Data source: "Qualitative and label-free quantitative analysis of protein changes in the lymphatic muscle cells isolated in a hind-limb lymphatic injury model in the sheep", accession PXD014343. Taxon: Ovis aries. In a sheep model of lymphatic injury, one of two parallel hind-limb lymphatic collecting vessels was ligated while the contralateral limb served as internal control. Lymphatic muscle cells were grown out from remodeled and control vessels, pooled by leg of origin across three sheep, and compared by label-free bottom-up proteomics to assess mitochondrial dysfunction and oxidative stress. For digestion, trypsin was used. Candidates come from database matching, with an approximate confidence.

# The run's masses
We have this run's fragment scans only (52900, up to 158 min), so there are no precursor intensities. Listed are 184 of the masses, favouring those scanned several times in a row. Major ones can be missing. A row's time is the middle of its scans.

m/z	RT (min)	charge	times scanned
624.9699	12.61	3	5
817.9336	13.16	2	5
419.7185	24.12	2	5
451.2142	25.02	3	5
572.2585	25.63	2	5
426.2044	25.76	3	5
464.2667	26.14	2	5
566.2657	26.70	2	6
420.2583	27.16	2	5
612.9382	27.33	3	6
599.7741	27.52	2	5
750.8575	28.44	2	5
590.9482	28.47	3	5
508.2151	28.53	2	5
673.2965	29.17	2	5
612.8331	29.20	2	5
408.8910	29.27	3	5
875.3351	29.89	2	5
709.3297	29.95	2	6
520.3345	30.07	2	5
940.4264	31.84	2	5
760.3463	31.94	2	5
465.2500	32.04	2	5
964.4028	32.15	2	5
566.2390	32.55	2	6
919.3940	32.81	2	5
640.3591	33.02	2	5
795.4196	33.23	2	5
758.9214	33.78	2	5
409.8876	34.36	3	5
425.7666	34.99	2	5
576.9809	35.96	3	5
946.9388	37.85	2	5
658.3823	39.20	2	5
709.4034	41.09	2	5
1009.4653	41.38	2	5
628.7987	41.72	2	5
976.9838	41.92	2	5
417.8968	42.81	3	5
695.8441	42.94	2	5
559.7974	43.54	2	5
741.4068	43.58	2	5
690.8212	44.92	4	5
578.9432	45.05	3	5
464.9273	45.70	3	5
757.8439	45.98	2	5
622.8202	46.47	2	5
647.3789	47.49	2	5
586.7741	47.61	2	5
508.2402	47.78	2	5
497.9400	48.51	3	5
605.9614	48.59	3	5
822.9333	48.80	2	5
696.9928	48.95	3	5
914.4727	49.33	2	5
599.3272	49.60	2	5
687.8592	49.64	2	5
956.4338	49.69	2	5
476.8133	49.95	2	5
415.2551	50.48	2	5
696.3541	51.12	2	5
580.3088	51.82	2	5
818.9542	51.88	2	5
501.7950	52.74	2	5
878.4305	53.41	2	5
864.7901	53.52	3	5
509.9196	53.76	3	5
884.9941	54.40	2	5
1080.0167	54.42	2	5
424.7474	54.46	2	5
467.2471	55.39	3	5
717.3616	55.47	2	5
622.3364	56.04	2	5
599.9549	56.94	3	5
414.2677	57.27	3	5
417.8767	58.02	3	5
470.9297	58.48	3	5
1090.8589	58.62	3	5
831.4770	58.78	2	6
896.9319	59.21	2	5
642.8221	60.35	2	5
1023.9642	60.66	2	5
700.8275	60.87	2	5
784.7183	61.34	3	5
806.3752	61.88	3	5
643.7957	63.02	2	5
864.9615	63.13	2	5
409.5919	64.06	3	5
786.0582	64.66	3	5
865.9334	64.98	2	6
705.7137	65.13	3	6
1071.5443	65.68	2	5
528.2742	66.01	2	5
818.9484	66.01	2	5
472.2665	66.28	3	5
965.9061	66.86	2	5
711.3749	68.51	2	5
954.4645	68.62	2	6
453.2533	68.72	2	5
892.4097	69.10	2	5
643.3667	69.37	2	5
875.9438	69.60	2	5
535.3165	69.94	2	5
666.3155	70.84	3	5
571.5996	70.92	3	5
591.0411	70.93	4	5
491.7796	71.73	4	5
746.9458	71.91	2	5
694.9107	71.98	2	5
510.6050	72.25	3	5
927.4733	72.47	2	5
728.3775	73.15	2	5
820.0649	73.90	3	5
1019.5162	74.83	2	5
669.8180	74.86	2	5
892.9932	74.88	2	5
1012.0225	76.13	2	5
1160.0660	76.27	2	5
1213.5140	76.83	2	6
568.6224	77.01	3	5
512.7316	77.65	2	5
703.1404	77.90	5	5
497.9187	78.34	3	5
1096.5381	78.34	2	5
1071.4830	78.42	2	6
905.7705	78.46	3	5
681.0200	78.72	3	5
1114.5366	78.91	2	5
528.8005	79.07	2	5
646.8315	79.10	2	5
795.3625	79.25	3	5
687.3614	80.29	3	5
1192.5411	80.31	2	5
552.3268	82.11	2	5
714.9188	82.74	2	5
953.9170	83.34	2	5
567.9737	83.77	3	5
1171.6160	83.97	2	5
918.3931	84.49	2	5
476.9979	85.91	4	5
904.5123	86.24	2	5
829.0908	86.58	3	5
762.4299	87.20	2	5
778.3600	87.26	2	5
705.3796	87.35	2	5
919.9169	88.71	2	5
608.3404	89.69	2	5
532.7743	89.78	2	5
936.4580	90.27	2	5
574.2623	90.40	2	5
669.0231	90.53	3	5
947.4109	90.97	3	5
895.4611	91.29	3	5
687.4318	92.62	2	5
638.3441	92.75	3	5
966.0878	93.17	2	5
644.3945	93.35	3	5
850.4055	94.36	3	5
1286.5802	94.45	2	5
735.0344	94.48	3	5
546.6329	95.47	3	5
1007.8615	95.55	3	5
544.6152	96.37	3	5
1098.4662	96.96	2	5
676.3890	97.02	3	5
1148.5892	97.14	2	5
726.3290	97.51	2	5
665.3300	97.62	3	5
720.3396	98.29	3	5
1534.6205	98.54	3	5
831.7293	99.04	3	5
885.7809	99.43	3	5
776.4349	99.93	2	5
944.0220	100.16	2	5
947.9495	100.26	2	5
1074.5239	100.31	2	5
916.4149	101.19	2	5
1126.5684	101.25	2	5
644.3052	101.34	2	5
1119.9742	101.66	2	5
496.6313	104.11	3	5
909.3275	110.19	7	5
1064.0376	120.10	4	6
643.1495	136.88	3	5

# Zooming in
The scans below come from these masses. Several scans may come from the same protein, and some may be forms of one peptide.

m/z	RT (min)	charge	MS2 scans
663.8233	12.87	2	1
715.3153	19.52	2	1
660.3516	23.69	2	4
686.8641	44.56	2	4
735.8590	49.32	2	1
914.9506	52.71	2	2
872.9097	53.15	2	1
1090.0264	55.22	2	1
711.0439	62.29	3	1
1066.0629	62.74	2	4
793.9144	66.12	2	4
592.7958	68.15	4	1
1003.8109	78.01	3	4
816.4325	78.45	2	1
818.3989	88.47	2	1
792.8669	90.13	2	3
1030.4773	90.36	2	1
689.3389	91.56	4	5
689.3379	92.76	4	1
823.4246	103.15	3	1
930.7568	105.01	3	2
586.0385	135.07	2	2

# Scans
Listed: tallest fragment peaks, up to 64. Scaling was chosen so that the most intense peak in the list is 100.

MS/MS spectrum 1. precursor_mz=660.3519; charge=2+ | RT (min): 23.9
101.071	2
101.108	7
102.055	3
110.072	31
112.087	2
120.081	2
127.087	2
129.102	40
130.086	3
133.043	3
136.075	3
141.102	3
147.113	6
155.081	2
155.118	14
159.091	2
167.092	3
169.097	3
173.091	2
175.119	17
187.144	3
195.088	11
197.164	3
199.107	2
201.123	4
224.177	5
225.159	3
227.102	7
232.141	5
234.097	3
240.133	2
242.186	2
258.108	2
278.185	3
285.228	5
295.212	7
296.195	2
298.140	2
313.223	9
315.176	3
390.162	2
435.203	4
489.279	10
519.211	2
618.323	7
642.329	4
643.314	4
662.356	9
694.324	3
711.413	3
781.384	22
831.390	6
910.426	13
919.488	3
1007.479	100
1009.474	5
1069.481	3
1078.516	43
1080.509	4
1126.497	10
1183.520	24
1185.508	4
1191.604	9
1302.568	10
Proposed sequence: KLAPEYEAAATR - 0.99
Ions assigned:
  175.119 y1
  489.279 y5
  618.323 y6
  781.384 y7
  910.426 y8
  1007.479 y9
  1078.516 y10
  1191.604 y11
  242.186 b2
  313.223 b3
  224.177 b2-H2O
  225.159 b2-NH3
  295.212 b3-H2O
  296.195 b3-NH3
  101.108 a1
  285.228 a3
  141.102 internal AP-CO
  155.081 internal AT-H2O
  169.097 internal AP
  173.091 internal AT
  199.107 internal PE-CO
  227.102 internal PE
  298.140 internal APE
  519.211 internal PEYE
  102.055 imm. E
  112.087 imm. R-NH3
  136.075 imm. Y

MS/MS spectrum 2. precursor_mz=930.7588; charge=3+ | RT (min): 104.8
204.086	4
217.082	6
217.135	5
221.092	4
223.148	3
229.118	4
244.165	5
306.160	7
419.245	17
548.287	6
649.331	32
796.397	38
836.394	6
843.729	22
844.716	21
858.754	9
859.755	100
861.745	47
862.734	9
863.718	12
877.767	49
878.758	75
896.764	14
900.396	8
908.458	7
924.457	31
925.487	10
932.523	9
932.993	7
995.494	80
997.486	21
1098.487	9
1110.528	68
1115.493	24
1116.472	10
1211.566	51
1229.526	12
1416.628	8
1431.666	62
Proposed sequence: LDWSHNFTNMLGYTDAQFTELMR - 0.99
Ions assigned:
  306.160 y2
  419.245 y3
  548.287 y4
  649.331 y5
  796.397 y6
  924.457 y7
  995.494 y8
  1110.528 y9
  1211.566 y10
  1431.666 y12
  229.118 b2
  900.396 b7
  1115.493 b9
  1416.628 b12
  1229.526 b10-NH3
  217.082 internal TD
  221.092 internal GY

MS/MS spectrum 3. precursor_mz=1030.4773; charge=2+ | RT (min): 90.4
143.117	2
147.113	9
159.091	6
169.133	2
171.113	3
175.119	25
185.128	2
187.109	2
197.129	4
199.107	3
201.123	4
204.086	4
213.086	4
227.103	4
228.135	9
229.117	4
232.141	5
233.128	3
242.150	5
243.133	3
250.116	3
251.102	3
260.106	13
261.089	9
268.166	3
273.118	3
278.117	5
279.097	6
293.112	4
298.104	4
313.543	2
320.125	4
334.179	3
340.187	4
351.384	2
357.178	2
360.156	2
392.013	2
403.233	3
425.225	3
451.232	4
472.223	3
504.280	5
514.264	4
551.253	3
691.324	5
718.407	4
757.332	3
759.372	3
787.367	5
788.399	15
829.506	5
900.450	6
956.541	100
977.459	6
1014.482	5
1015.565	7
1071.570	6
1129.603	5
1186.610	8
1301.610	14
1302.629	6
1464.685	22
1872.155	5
Proposed sequence: YDFGIYDDDPEIITLDR - 0.99
Ions assigned:
  175.119 y1
  403.233 y3
  504.280 y4
  956.541 y8
  1071.570 y9
  1186.610 y10
  1301.610 y11
  1464.685 y12
  279.097 b2
  273.118 y2-NH3
  261.089 b2-H2O
  251.102 a2
  143.117 internal GI-CO
  171.113 internal GI
  199.107 internal PE-CO
  201.123 internal LD-CO
  213.086 internal DP
  227.103 internal PE
  229.117 internal LD
  243.133 internal EI
  320.125 internal DFG
  340.187 internal PEI

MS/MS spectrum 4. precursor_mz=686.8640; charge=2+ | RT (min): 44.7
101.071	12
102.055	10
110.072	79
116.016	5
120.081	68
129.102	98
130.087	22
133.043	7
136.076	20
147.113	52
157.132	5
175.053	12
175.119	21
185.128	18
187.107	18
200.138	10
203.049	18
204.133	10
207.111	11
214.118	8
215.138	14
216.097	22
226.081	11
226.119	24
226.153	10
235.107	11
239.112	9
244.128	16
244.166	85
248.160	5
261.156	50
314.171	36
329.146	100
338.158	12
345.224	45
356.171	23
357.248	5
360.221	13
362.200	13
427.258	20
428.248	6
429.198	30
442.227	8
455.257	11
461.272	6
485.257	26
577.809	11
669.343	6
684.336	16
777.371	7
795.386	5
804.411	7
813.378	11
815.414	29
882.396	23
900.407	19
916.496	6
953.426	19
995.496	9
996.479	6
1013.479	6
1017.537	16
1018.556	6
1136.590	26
Proposed sequence: FAHTNIESLVNK - 0.99
Ions assigned:
  147.113 y1
  261.156 y2
  360.221 y3
  916.496 y8
  1017.537 y9
  577.809 y10++
  356.171 b3
  684.336 b6
  813.378 b7
  900.407 b8
  1013.479 b9
  129.102 y1-H2O
  130.087 y1-NH3
  244.128 y2-NH3
  1136.590 y10-H2O
  338.158 b3-H2O
  795.386 b7-H2O
  882.396 b8-H2O
  995.496 b9-H2O
  996.479 b9-NH3
  102.055 imm. E
  110.072 imm. H
  120.081 imm. F

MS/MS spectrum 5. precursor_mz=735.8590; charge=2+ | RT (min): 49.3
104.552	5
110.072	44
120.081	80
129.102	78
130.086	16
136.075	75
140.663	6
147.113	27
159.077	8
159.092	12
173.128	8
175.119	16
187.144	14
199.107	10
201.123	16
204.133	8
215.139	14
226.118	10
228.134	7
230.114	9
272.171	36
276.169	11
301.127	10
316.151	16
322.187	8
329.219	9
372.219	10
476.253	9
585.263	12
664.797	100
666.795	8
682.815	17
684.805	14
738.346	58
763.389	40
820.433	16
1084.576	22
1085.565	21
Proposed sequence: none found

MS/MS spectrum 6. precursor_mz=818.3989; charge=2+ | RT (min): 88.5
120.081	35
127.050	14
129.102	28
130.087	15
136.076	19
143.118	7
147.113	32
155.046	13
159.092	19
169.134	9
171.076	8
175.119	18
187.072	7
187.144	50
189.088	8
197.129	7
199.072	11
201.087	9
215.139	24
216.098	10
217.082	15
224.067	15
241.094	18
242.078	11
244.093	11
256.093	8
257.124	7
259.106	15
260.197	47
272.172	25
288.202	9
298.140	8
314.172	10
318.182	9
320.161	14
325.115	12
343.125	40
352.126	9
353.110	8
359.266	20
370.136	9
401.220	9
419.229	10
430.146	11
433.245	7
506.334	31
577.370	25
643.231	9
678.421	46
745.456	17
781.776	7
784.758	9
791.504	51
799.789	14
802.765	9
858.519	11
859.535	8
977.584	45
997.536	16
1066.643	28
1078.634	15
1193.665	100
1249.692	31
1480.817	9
Proposed sequence: unassigned
Part of the spectrum fits: GNSEGNTWLTAFVLK (2+), giving y1 147.113, b3 259.106, y2 260.197, y3 359.266, y4 506.334, y5 577.370, y6 678.421, y7 791.504, y8 977.584, y9 1078.634, y11 1249.692

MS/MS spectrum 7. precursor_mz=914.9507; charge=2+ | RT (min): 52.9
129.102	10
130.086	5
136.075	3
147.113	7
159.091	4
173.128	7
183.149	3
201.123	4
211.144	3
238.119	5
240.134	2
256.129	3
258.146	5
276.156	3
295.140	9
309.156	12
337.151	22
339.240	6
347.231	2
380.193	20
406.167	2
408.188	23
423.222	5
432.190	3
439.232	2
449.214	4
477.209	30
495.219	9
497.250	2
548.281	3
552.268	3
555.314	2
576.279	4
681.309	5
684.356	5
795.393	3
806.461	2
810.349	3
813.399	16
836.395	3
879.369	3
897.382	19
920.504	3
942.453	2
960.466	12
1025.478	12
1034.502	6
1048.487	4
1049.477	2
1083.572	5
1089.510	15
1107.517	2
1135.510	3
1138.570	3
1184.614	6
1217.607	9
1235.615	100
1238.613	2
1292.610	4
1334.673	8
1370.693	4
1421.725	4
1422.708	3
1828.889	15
Proposed sequence: [Gln->pyro-Glu]-QAGPASVPLKSEEEFEK - 0.99
Ions assigned:
  147.113 y1
  276.156 y2
  423.222 y3
  552.268 y4
  681.309 y5
  810.349 y6
  897.382 y7
  1025.478 y8
  1138.570 y9
  1235.615 y10
  1334.673 y11
  1421.725 y12
  337.151 b4
  408.188 b5
  495.219 b6
  129.102 y1-H2O
  130.086 y1-NH3
  258.146 y2-H2O
  879.369 y7-H2O
  1217.607 y10-H2O
  477.209 b6-H2O
  576.279 b7-H2O
  309.156 a4
  380.193 a5
  1828.889 prec
  183.149 internal PL-CO
  211.144 internal PL
  238.119 internal PAS-H2O
  256.129 internal PAS
  339.240 internal PLK
  555.314 internal PLKSE
  684.356 internal PLKSEE
Further peaks fit a co-eluting peptide: TVAGGAWTYNTTSAVTVK (2+), giving b2 201.123, y3 347.231, y8 806.461, y9 920.504, y10 1083.572, y11 1184.614, y12 1370.693

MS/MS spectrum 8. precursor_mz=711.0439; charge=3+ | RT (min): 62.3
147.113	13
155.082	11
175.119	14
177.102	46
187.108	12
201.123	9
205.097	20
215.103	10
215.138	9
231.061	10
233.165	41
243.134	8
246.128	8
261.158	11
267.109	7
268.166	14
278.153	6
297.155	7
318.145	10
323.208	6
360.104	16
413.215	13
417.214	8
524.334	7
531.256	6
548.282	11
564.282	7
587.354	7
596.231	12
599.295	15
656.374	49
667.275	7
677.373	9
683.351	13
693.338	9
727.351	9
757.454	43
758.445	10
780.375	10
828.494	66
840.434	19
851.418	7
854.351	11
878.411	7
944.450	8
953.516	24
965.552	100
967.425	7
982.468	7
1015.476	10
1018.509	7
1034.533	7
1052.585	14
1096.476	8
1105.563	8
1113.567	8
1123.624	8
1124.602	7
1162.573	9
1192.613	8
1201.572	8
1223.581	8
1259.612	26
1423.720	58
Proposed sequence: FLPGYVGGVQEGAVTPAGAVNK - 0.60
Ions assigned:
  147.113 y1
  656.374 y7
  261.158 b2
  677.373 b6
  233.165 a2

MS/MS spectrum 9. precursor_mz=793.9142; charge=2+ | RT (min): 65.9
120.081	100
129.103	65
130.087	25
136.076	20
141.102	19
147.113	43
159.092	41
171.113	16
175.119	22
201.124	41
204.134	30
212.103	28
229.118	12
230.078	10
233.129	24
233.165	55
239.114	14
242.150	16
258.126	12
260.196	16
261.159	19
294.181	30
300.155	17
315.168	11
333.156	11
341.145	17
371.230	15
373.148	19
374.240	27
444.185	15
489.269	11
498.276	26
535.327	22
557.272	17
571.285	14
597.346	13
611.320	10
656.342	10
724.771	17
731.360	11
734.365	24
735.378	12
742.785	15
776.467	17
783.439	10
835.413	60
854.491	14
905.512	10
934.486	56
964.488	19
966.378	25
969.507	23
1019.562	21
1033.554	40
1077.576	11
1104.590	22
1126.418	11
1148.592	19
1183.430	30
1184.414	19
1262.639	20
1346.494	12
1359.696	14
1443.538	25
Proposed sequence: FINDKDASVVGFFK - 0.99
Ions assigned:
  147.113 y1
  294.181 y2
  498.276 y4
  597.346 y5
  783.439 y7
  854.491 y8
  969.507 y9
  261.159 b2
  129.103 y1-H2O
  130.087 y1-NH3
  233.165 a2
  315.168 internal KDA
  120.081 imm. F

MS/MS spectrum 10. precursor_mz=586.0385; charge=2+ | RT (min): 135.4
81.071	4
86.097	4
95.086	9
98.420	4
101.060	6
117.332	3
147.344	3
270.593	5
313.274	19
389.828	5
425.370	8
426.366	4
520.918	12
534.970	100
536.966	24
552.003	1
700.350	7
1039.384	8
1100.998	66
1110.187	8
Proposed sequence: unknown

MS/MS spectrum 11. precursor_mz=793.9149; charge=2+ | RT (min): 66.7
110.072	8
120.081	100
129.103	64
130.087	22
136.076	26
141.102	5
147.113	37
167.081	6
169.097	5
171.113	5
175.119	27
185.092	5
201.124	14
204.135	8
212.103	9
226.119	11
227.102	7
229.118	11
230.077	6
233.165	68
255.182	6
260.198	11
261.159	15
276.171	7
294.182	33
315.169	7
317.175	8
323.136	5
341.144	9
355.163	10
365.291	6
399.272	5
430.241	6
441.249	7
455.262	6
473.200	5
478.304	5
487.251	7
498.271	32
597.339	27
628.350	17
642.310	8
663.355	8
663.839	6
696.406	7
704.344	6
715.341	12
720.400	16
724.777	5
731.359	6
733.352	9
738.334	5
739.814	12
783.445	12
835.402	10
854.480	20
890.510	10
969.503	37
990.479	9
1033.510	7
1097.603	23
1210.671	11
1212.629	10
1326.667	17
The same precursor as scan 9. Recurring here: scan 9's b2, y1, y2, y4, y5, y7, y8 and y9.
Proposed sequence: FINDKDASVVGFFK - 0.99
Ions assigned:
  147.113 y1
  294.182 y2
  441.249 y3
  498.271 y4
  597.339 y5
  696.406 y6
  783.445 y7
  854.480 y8
  969.503 y9
  1097.603 y10
  1212.629 y11
  1326.667 y12
  663.839 y12++
  261.159 b2
  733.352 b6
  990.479 b9
  129.103 y1-H2O
  130.087 y1-NH3
  276.171 y2-H2O
  473.200 b4-NH3
  715.341 b6-H2O
  233.165 a2
  230.077 internal ND
  315.169 internal KDA
  120.081 imm. F

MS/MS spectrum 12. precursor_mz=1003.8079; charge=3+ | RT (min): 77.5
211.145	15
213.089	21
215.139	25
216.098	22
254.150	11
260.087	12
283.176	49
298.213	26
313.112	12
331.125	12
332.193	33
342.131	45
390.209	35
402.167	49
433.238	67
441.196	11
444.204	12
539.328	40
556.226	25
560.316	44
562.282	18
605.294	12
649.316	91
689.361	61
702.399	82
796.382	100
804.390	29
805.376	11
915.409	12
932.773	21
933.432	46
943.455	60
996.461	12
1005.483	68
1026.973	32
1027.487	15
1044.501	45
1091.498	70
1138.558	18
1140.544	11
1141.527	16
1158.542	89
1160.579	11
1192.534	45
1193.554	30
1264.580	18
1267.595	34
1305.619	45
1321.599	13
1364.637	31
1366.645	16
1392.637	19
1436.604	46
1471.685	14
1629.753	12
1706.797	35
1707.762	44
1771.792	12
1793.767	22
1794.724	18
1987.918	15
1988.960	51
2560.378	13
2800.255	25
Proposed sequence: not identified

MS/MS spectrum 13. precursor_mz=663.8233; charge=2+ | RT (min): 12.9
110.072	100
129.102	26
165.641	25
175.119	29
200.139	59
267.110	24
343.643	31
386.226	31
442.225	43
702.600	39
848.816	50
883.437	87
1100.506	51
Proposed sequence: no confident match

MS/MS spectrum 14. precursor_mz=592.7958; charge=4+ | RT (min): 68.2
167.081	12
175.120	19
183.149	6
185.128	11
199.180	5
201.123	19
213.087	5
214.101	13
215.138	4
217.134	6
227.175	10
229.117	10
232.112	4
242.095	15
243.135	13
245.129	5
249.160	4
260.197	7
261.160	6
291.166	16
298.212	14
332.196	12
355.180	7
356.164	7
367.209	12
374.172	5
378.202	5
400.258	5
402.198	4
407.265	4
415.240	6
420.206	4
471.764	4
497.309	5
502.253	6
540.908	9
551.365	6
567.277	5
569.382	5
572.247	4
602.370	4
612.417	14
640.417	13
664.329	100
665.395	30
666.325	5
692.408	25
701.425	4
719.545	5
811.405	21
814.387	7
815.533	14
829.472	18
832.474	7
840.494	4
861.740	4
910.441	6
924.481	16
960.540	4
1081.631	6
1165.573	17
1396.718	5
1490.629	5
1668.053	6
Proposed sequence: not identified

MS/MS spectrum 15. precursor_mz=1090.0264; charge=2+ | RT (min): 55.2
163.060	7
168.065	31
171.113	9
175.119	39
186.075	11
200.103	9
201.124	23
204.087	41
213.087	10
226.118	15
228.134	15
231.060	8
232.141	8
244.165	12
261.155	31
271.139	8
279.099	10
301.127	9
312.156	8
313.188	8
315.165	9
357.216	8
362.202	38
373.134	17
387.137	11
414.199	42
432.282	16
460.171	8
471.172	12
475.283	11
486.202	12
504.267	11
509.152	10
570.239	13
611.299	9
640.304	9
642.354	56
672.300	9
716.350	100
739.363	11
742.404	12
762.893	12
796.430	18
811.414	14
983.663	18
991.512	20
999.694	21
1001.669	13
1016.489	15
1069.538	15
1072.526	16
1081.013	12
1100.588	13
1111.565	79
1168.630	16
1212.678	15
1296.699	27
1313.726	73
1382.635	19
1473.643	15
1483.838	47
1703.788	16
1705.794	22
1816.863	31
Proposed sequence: YDDDGEGITLFRPSHLTNK picked at isotope +1 - 0.99
Ions assigned:
  261.155 y2
  362.202 y3
  475.283 y4
  796.430 y7
  1212.678 y10
  1313.726 y11
  1483.838 y13
  279.099 b2
  509.152 b4
  1382.635 b12
  1703.788 b15
  1816.863 b16
  1016.489 b18++
  1296.699 y11-NH3
  1081.013 prec-NH3++

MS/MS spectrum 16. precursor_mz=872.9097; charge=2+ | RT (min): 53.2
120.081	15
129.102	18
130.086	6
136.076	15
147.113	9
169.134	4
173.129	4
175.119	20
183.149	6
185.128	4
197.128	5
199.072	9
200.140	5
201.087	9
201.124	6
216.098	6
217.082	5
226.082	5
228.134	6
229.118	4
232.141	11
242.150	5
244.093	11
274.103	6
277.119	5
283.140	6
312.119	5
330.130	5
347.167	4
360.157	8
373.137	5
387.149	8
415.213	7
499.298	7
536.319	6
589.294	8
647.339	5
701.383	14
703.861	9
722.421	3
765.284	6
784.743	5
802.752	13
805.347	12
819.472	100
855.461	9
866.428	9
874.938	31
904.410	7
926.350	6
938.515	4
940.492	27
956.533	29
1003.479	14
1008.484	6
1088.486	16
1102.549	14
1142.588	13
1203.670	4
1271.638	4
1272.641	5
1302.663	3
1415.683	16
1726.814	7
Proposed sequence: [Acetyl]-ASEGSEGEHPSVTLFR - 0.99
Ions assigned:
  175.119 y1
  536.319 y4
  722.421 y6
  819.472 y7
  956.533 y8
  1142.588 y10
  1271.638 y11
  1415.683 y13
  201.087 b2
  330.130 b3
  387.149 b4
  926.350 b9
  938.515 y8-H2O
  312.119 b3-H2O
  274.103 internal SEG
  120.081 imm. F
  1272.641 y11 iso1

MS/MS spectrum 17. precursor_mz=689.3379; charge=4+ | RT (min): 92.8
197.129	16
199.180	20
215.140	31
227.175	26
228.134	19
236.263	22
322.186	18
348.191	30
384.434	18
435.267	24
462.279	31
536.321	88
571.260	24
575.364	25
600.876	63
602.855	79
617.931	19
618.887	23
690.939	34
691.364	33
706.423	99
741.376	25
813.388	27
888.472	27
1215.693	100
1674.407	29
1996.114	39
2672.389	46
Proposed sequence: FAHTNIESLVNKYDDDGEGITLFR - 0.90
Ions assigned:
  322.186 y2
  435.267 y3
  536.321 y4
  706.423 y6
  571.260 b5
  813.388 b7

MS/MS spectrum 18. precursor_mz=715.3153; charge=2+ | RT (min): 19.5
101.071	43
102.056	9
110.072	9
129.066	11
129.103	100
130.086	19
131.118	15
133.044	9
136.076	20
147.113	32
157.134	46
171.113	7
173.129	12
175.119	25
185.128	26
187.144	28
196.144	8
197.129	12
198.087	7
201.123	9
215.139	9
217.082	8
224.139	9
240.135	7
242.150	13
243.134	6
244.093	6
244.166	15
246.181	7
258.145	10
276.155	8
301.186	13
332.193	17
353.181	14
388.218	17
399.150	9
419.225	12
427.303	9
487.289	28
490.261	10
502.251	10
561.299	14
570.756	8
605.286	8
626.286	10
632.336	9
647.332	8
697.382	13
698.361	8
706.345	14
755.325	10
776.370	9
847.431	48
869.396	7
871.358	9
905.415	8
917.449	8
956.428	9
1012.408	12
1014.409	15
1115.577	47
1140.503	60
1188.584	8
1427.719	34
Proposed sequence: AIEC[Carbamidomethyl]SYTSADGQK - 0.99
Ions assigned:
  147.113 y1
  332.193 y3
  605.286 y6
  706.345 y7
  869.396 y8
  956.428 y9
  185.128 b2
  129.103 y1-H2O
  130.086 y1-NH3
  258.145 y2-NH3
  157.134 a2
  101.071 imm. Q
  102.056 imm. E
  133.044 imm. C(cam)
  136.076 imm. Y
Further peaks fit a co-eluting peptide: QLQNVSQAAASGGAK (2+), giving b2 242.150, y5 419.225, y6 490.261, y7 561.299, y8 632.336, y10 847.431

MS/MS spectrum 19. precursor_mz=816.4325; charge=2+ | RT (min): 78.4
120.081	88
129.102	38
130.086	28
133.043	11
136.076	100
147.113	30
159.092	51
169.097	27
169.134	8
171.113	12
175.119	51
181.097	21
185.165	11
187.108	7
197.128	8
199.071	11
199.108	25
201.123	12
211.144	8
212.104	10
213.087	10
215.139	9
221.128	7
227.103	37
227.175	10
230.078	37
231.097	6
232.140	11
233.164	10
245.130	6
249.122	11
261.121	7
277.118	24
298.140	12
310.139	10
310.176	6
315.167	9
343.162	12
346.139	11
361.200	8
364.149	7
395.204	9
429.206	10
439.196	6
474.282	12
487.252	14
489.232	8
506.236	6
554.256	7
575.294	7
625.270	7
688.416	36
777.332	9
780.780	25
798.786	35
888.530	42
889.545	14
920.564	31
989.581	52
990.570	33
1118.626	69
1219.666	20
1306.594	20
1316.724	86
Proposed sequence: VSEPTETSLTLLWR - 0.99
Ions assigned:
  175.119 y1
  361.200 y2
  474.282 y3
  688.416 y5
  888.530 y7
  989.581 y8
  1118.626 y9
  1219.666 y10
  1316.724 y11
  187.108 b2
  169.097 b2-H2O
  298.140 b3-H2O
  159.092 imm. W

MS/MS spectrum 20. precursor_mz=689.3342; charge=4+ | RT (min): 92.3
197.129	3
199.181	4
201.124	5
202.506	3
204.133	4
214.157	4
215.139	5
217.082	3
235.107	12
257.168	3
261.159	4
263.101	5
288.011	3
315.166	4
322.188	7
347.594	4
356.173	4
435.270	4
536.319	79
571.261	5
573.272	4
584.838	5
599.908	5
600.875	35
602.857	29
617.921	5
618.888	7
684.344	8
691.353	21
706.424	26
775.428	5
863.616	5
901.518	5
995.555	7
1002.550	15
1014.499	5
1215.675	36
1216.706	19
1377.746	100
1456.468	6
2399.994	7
The same precursor as scan 17 and at about the same time. The peaks in common include scan 17's b5, y2, y3, y4 and y6.
Proposed sequence: FAHTNIESLVNKYDDDGEGITLFR - 0.90
Ions assigned:
  322.188 y2
  435.270 y3
  536.319 y4
  706.424 y6
  356.173 b3
  571.261 b5
  684.344 b6

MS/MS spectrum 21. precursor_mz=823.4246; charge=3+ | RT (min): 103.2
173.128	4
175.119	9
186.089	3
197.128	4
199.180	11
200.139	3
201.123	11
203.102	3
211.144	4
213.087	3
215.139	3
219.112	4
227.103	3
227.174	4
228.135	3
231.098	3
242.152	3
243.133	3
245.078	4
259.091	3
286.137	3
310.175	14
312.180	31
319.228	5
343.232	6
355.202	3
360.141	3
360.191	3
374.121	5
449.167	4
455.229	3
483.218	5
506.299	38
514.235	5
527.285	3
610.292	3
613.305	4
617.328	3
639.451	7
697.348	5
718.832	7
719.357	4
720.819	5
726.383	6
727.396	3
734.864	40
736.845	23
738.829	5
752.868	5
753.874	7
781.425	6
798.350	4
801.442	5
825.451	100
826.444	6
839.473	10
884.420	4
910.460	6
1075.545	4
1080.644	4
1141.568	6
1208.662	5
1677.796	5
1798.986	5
Proposed sequence: ILDEEVFEGDIQQLLLVSDHR - 0.90
Ions assigned:
  175.119 y1
  312.180 y2
  514.235 y4
  613.305 y5
  726.383 y6
  839.473 y7
  1208.662 y10
  227.174 b2
  199.180 a2

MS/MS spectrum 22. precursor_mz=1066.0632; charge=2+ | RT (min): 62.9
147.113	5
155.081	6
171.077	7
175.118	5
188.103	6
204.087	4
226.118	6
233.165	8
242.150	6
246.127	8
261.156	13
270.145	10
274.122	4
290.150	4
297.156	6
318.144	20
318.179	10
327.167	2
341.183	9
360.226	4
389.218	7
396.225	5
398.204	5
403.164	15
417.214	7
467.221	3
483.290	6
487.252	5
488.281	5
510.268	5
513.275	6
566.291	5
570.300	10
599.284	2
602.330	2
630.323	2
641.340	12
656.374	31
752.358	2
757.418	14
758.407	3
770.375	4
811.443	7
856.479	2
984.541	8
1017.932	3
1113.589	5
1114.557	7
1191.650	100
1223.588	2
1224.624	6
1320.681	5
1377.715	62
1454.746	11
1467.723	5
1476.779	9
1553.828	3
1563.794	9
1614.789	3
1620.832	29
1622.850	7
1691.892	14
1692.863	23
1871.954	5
Proposed sequence: FLPGYVGGVQEGAVTPAGAVNK - 0.99
Ions assigned:
  147.113 y1
  360.226 y3
  488.281 y5
  656.374 y7
  757.418 y8
  856.479 y9
  984.541 y11
  1113.589 y12
  1454.746 y16
  1553.828 y17
  261.156 b2
  1224.624 y13-NH3
  233.165 a2

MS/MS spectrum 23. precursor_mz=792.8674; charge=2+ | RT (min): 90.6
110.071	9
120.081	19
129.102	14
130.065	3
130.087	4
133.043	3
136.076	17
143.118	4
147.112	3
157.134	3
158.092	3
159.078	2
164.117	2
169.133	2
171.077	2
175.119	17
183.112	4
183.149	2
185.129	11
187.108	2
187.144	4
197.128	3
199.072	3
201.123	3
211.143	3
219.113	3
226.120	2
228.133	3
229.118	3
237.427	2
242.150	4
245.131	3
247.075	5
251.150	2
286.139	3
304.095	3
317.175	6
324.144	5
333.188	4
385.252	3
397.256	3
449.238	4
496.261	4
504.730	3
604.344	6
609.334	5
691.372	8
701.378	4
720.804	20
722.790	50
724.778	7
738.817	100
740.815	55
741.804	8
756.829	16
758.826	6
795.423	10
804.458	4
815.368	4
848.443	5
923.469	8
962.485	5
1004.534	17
Proposed sequence: DMGLNMQWLYSAR - 0.90
Ions assigned:
  175.119 y1
  333.188 y3
  496.261 y4
  609.334 y5
  795.423 y6
  923.469 y7
  247.075 b2
  304.095 b3
  158.092 y1-NH3
  136.076 imm. Y
Further peaks fit a co-eluting peptide: KVEEDTMTEQALEALSASLGTR (3+), giving y6 604.344, y7 691.372, y8 804.458, y10 1004.534

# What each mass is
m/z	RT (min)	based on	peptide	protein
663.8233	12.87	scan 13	unlabelled	-
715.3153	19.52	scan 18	AIEC[Carbamidomethyl]SYTSADGQK	7-dehydrocholesterol reductase (A0A835ZV34)
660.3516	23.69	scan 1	KLAPEYEAAATR	PDIA3
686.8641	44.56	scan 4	FAHTNIESLVNK	PDIA3
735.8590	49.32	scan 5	unlabelled	-
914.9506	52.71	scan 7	[Gln->pyro-Glu]-QAGPASVPLKSEEEFEK	PDIA3
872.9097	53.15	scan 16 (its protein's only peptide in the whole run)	[Acetyl]-ASEGSEGEHPSVTLFR	N-acyl-aliphatic-L-amino acid amidohydrolase (A0A835ZNP2) (rests on one peptide)
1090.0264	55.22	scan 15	YDDDGEGITLFRPSHLTNK picked at isotope +1	PDIA3
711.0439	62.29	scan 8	FLPGYVGGVQEGAVTPAGAVNK (uncertain)	7-dehydrocholesterol reductase (A0A835ZV34), if the peptide is right
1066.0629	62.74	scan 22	FLPGYVGGVQEGAVTPAGAVNK	7-dehydrocholesterol reductase (A0A835ZV34)
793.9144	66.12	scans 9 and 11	FINDKDASVVGFFK	PDIA3
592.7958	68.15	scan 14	unlabelled	-
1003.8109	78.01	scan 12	unlabelled	-
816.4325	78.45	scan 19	VSEPTETSLTLLWR	TNC
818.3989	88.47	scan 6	unlabelled	-
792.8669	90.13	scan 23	DMGLNMQWLYSAR	Transferrin receptor protein 1 (A0A836D7H4)
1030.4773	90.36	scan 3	YDFGIYDDDPEIITLDR	DNAJC10
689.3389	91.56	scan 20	FAHTNIESLVNKYDDDGEGITLFR	PDIA3
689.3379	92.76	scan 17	FAHTNIESLVNKYDDDGEGITLFR	PDIA3
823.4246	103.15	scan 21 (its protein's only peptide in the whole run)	ILDEEVFEGDIQQLLLVSDHR	Fibrillar collagen NC1 domain-containing protein (A0A836AHQ9) (rests on one peptide)
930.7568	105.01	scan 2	LDWSHNFTNMLGYTDAQFTELMR	Citrate synthase (A0AC11AV61)
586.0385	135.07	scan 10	unlabelled	-

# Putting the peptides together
- Scans 1, 4, 7, 9, 11, 15, 17 and 20: 6 peptides of Protein disulfide isomerase family A member 3 (PDIA3, A0AC11CY82). These scans cover residues 62-73, 131-161 and 184-214 of its 512 residues.
- Scans 18 and 22: 2 peptides of 7-dehydrocholesterol reductase (JEQ12_011358, A0A835ZV34). These scans cover residues 149-170 and 405-417 of its 503 residues. Scan 8 may belong here too.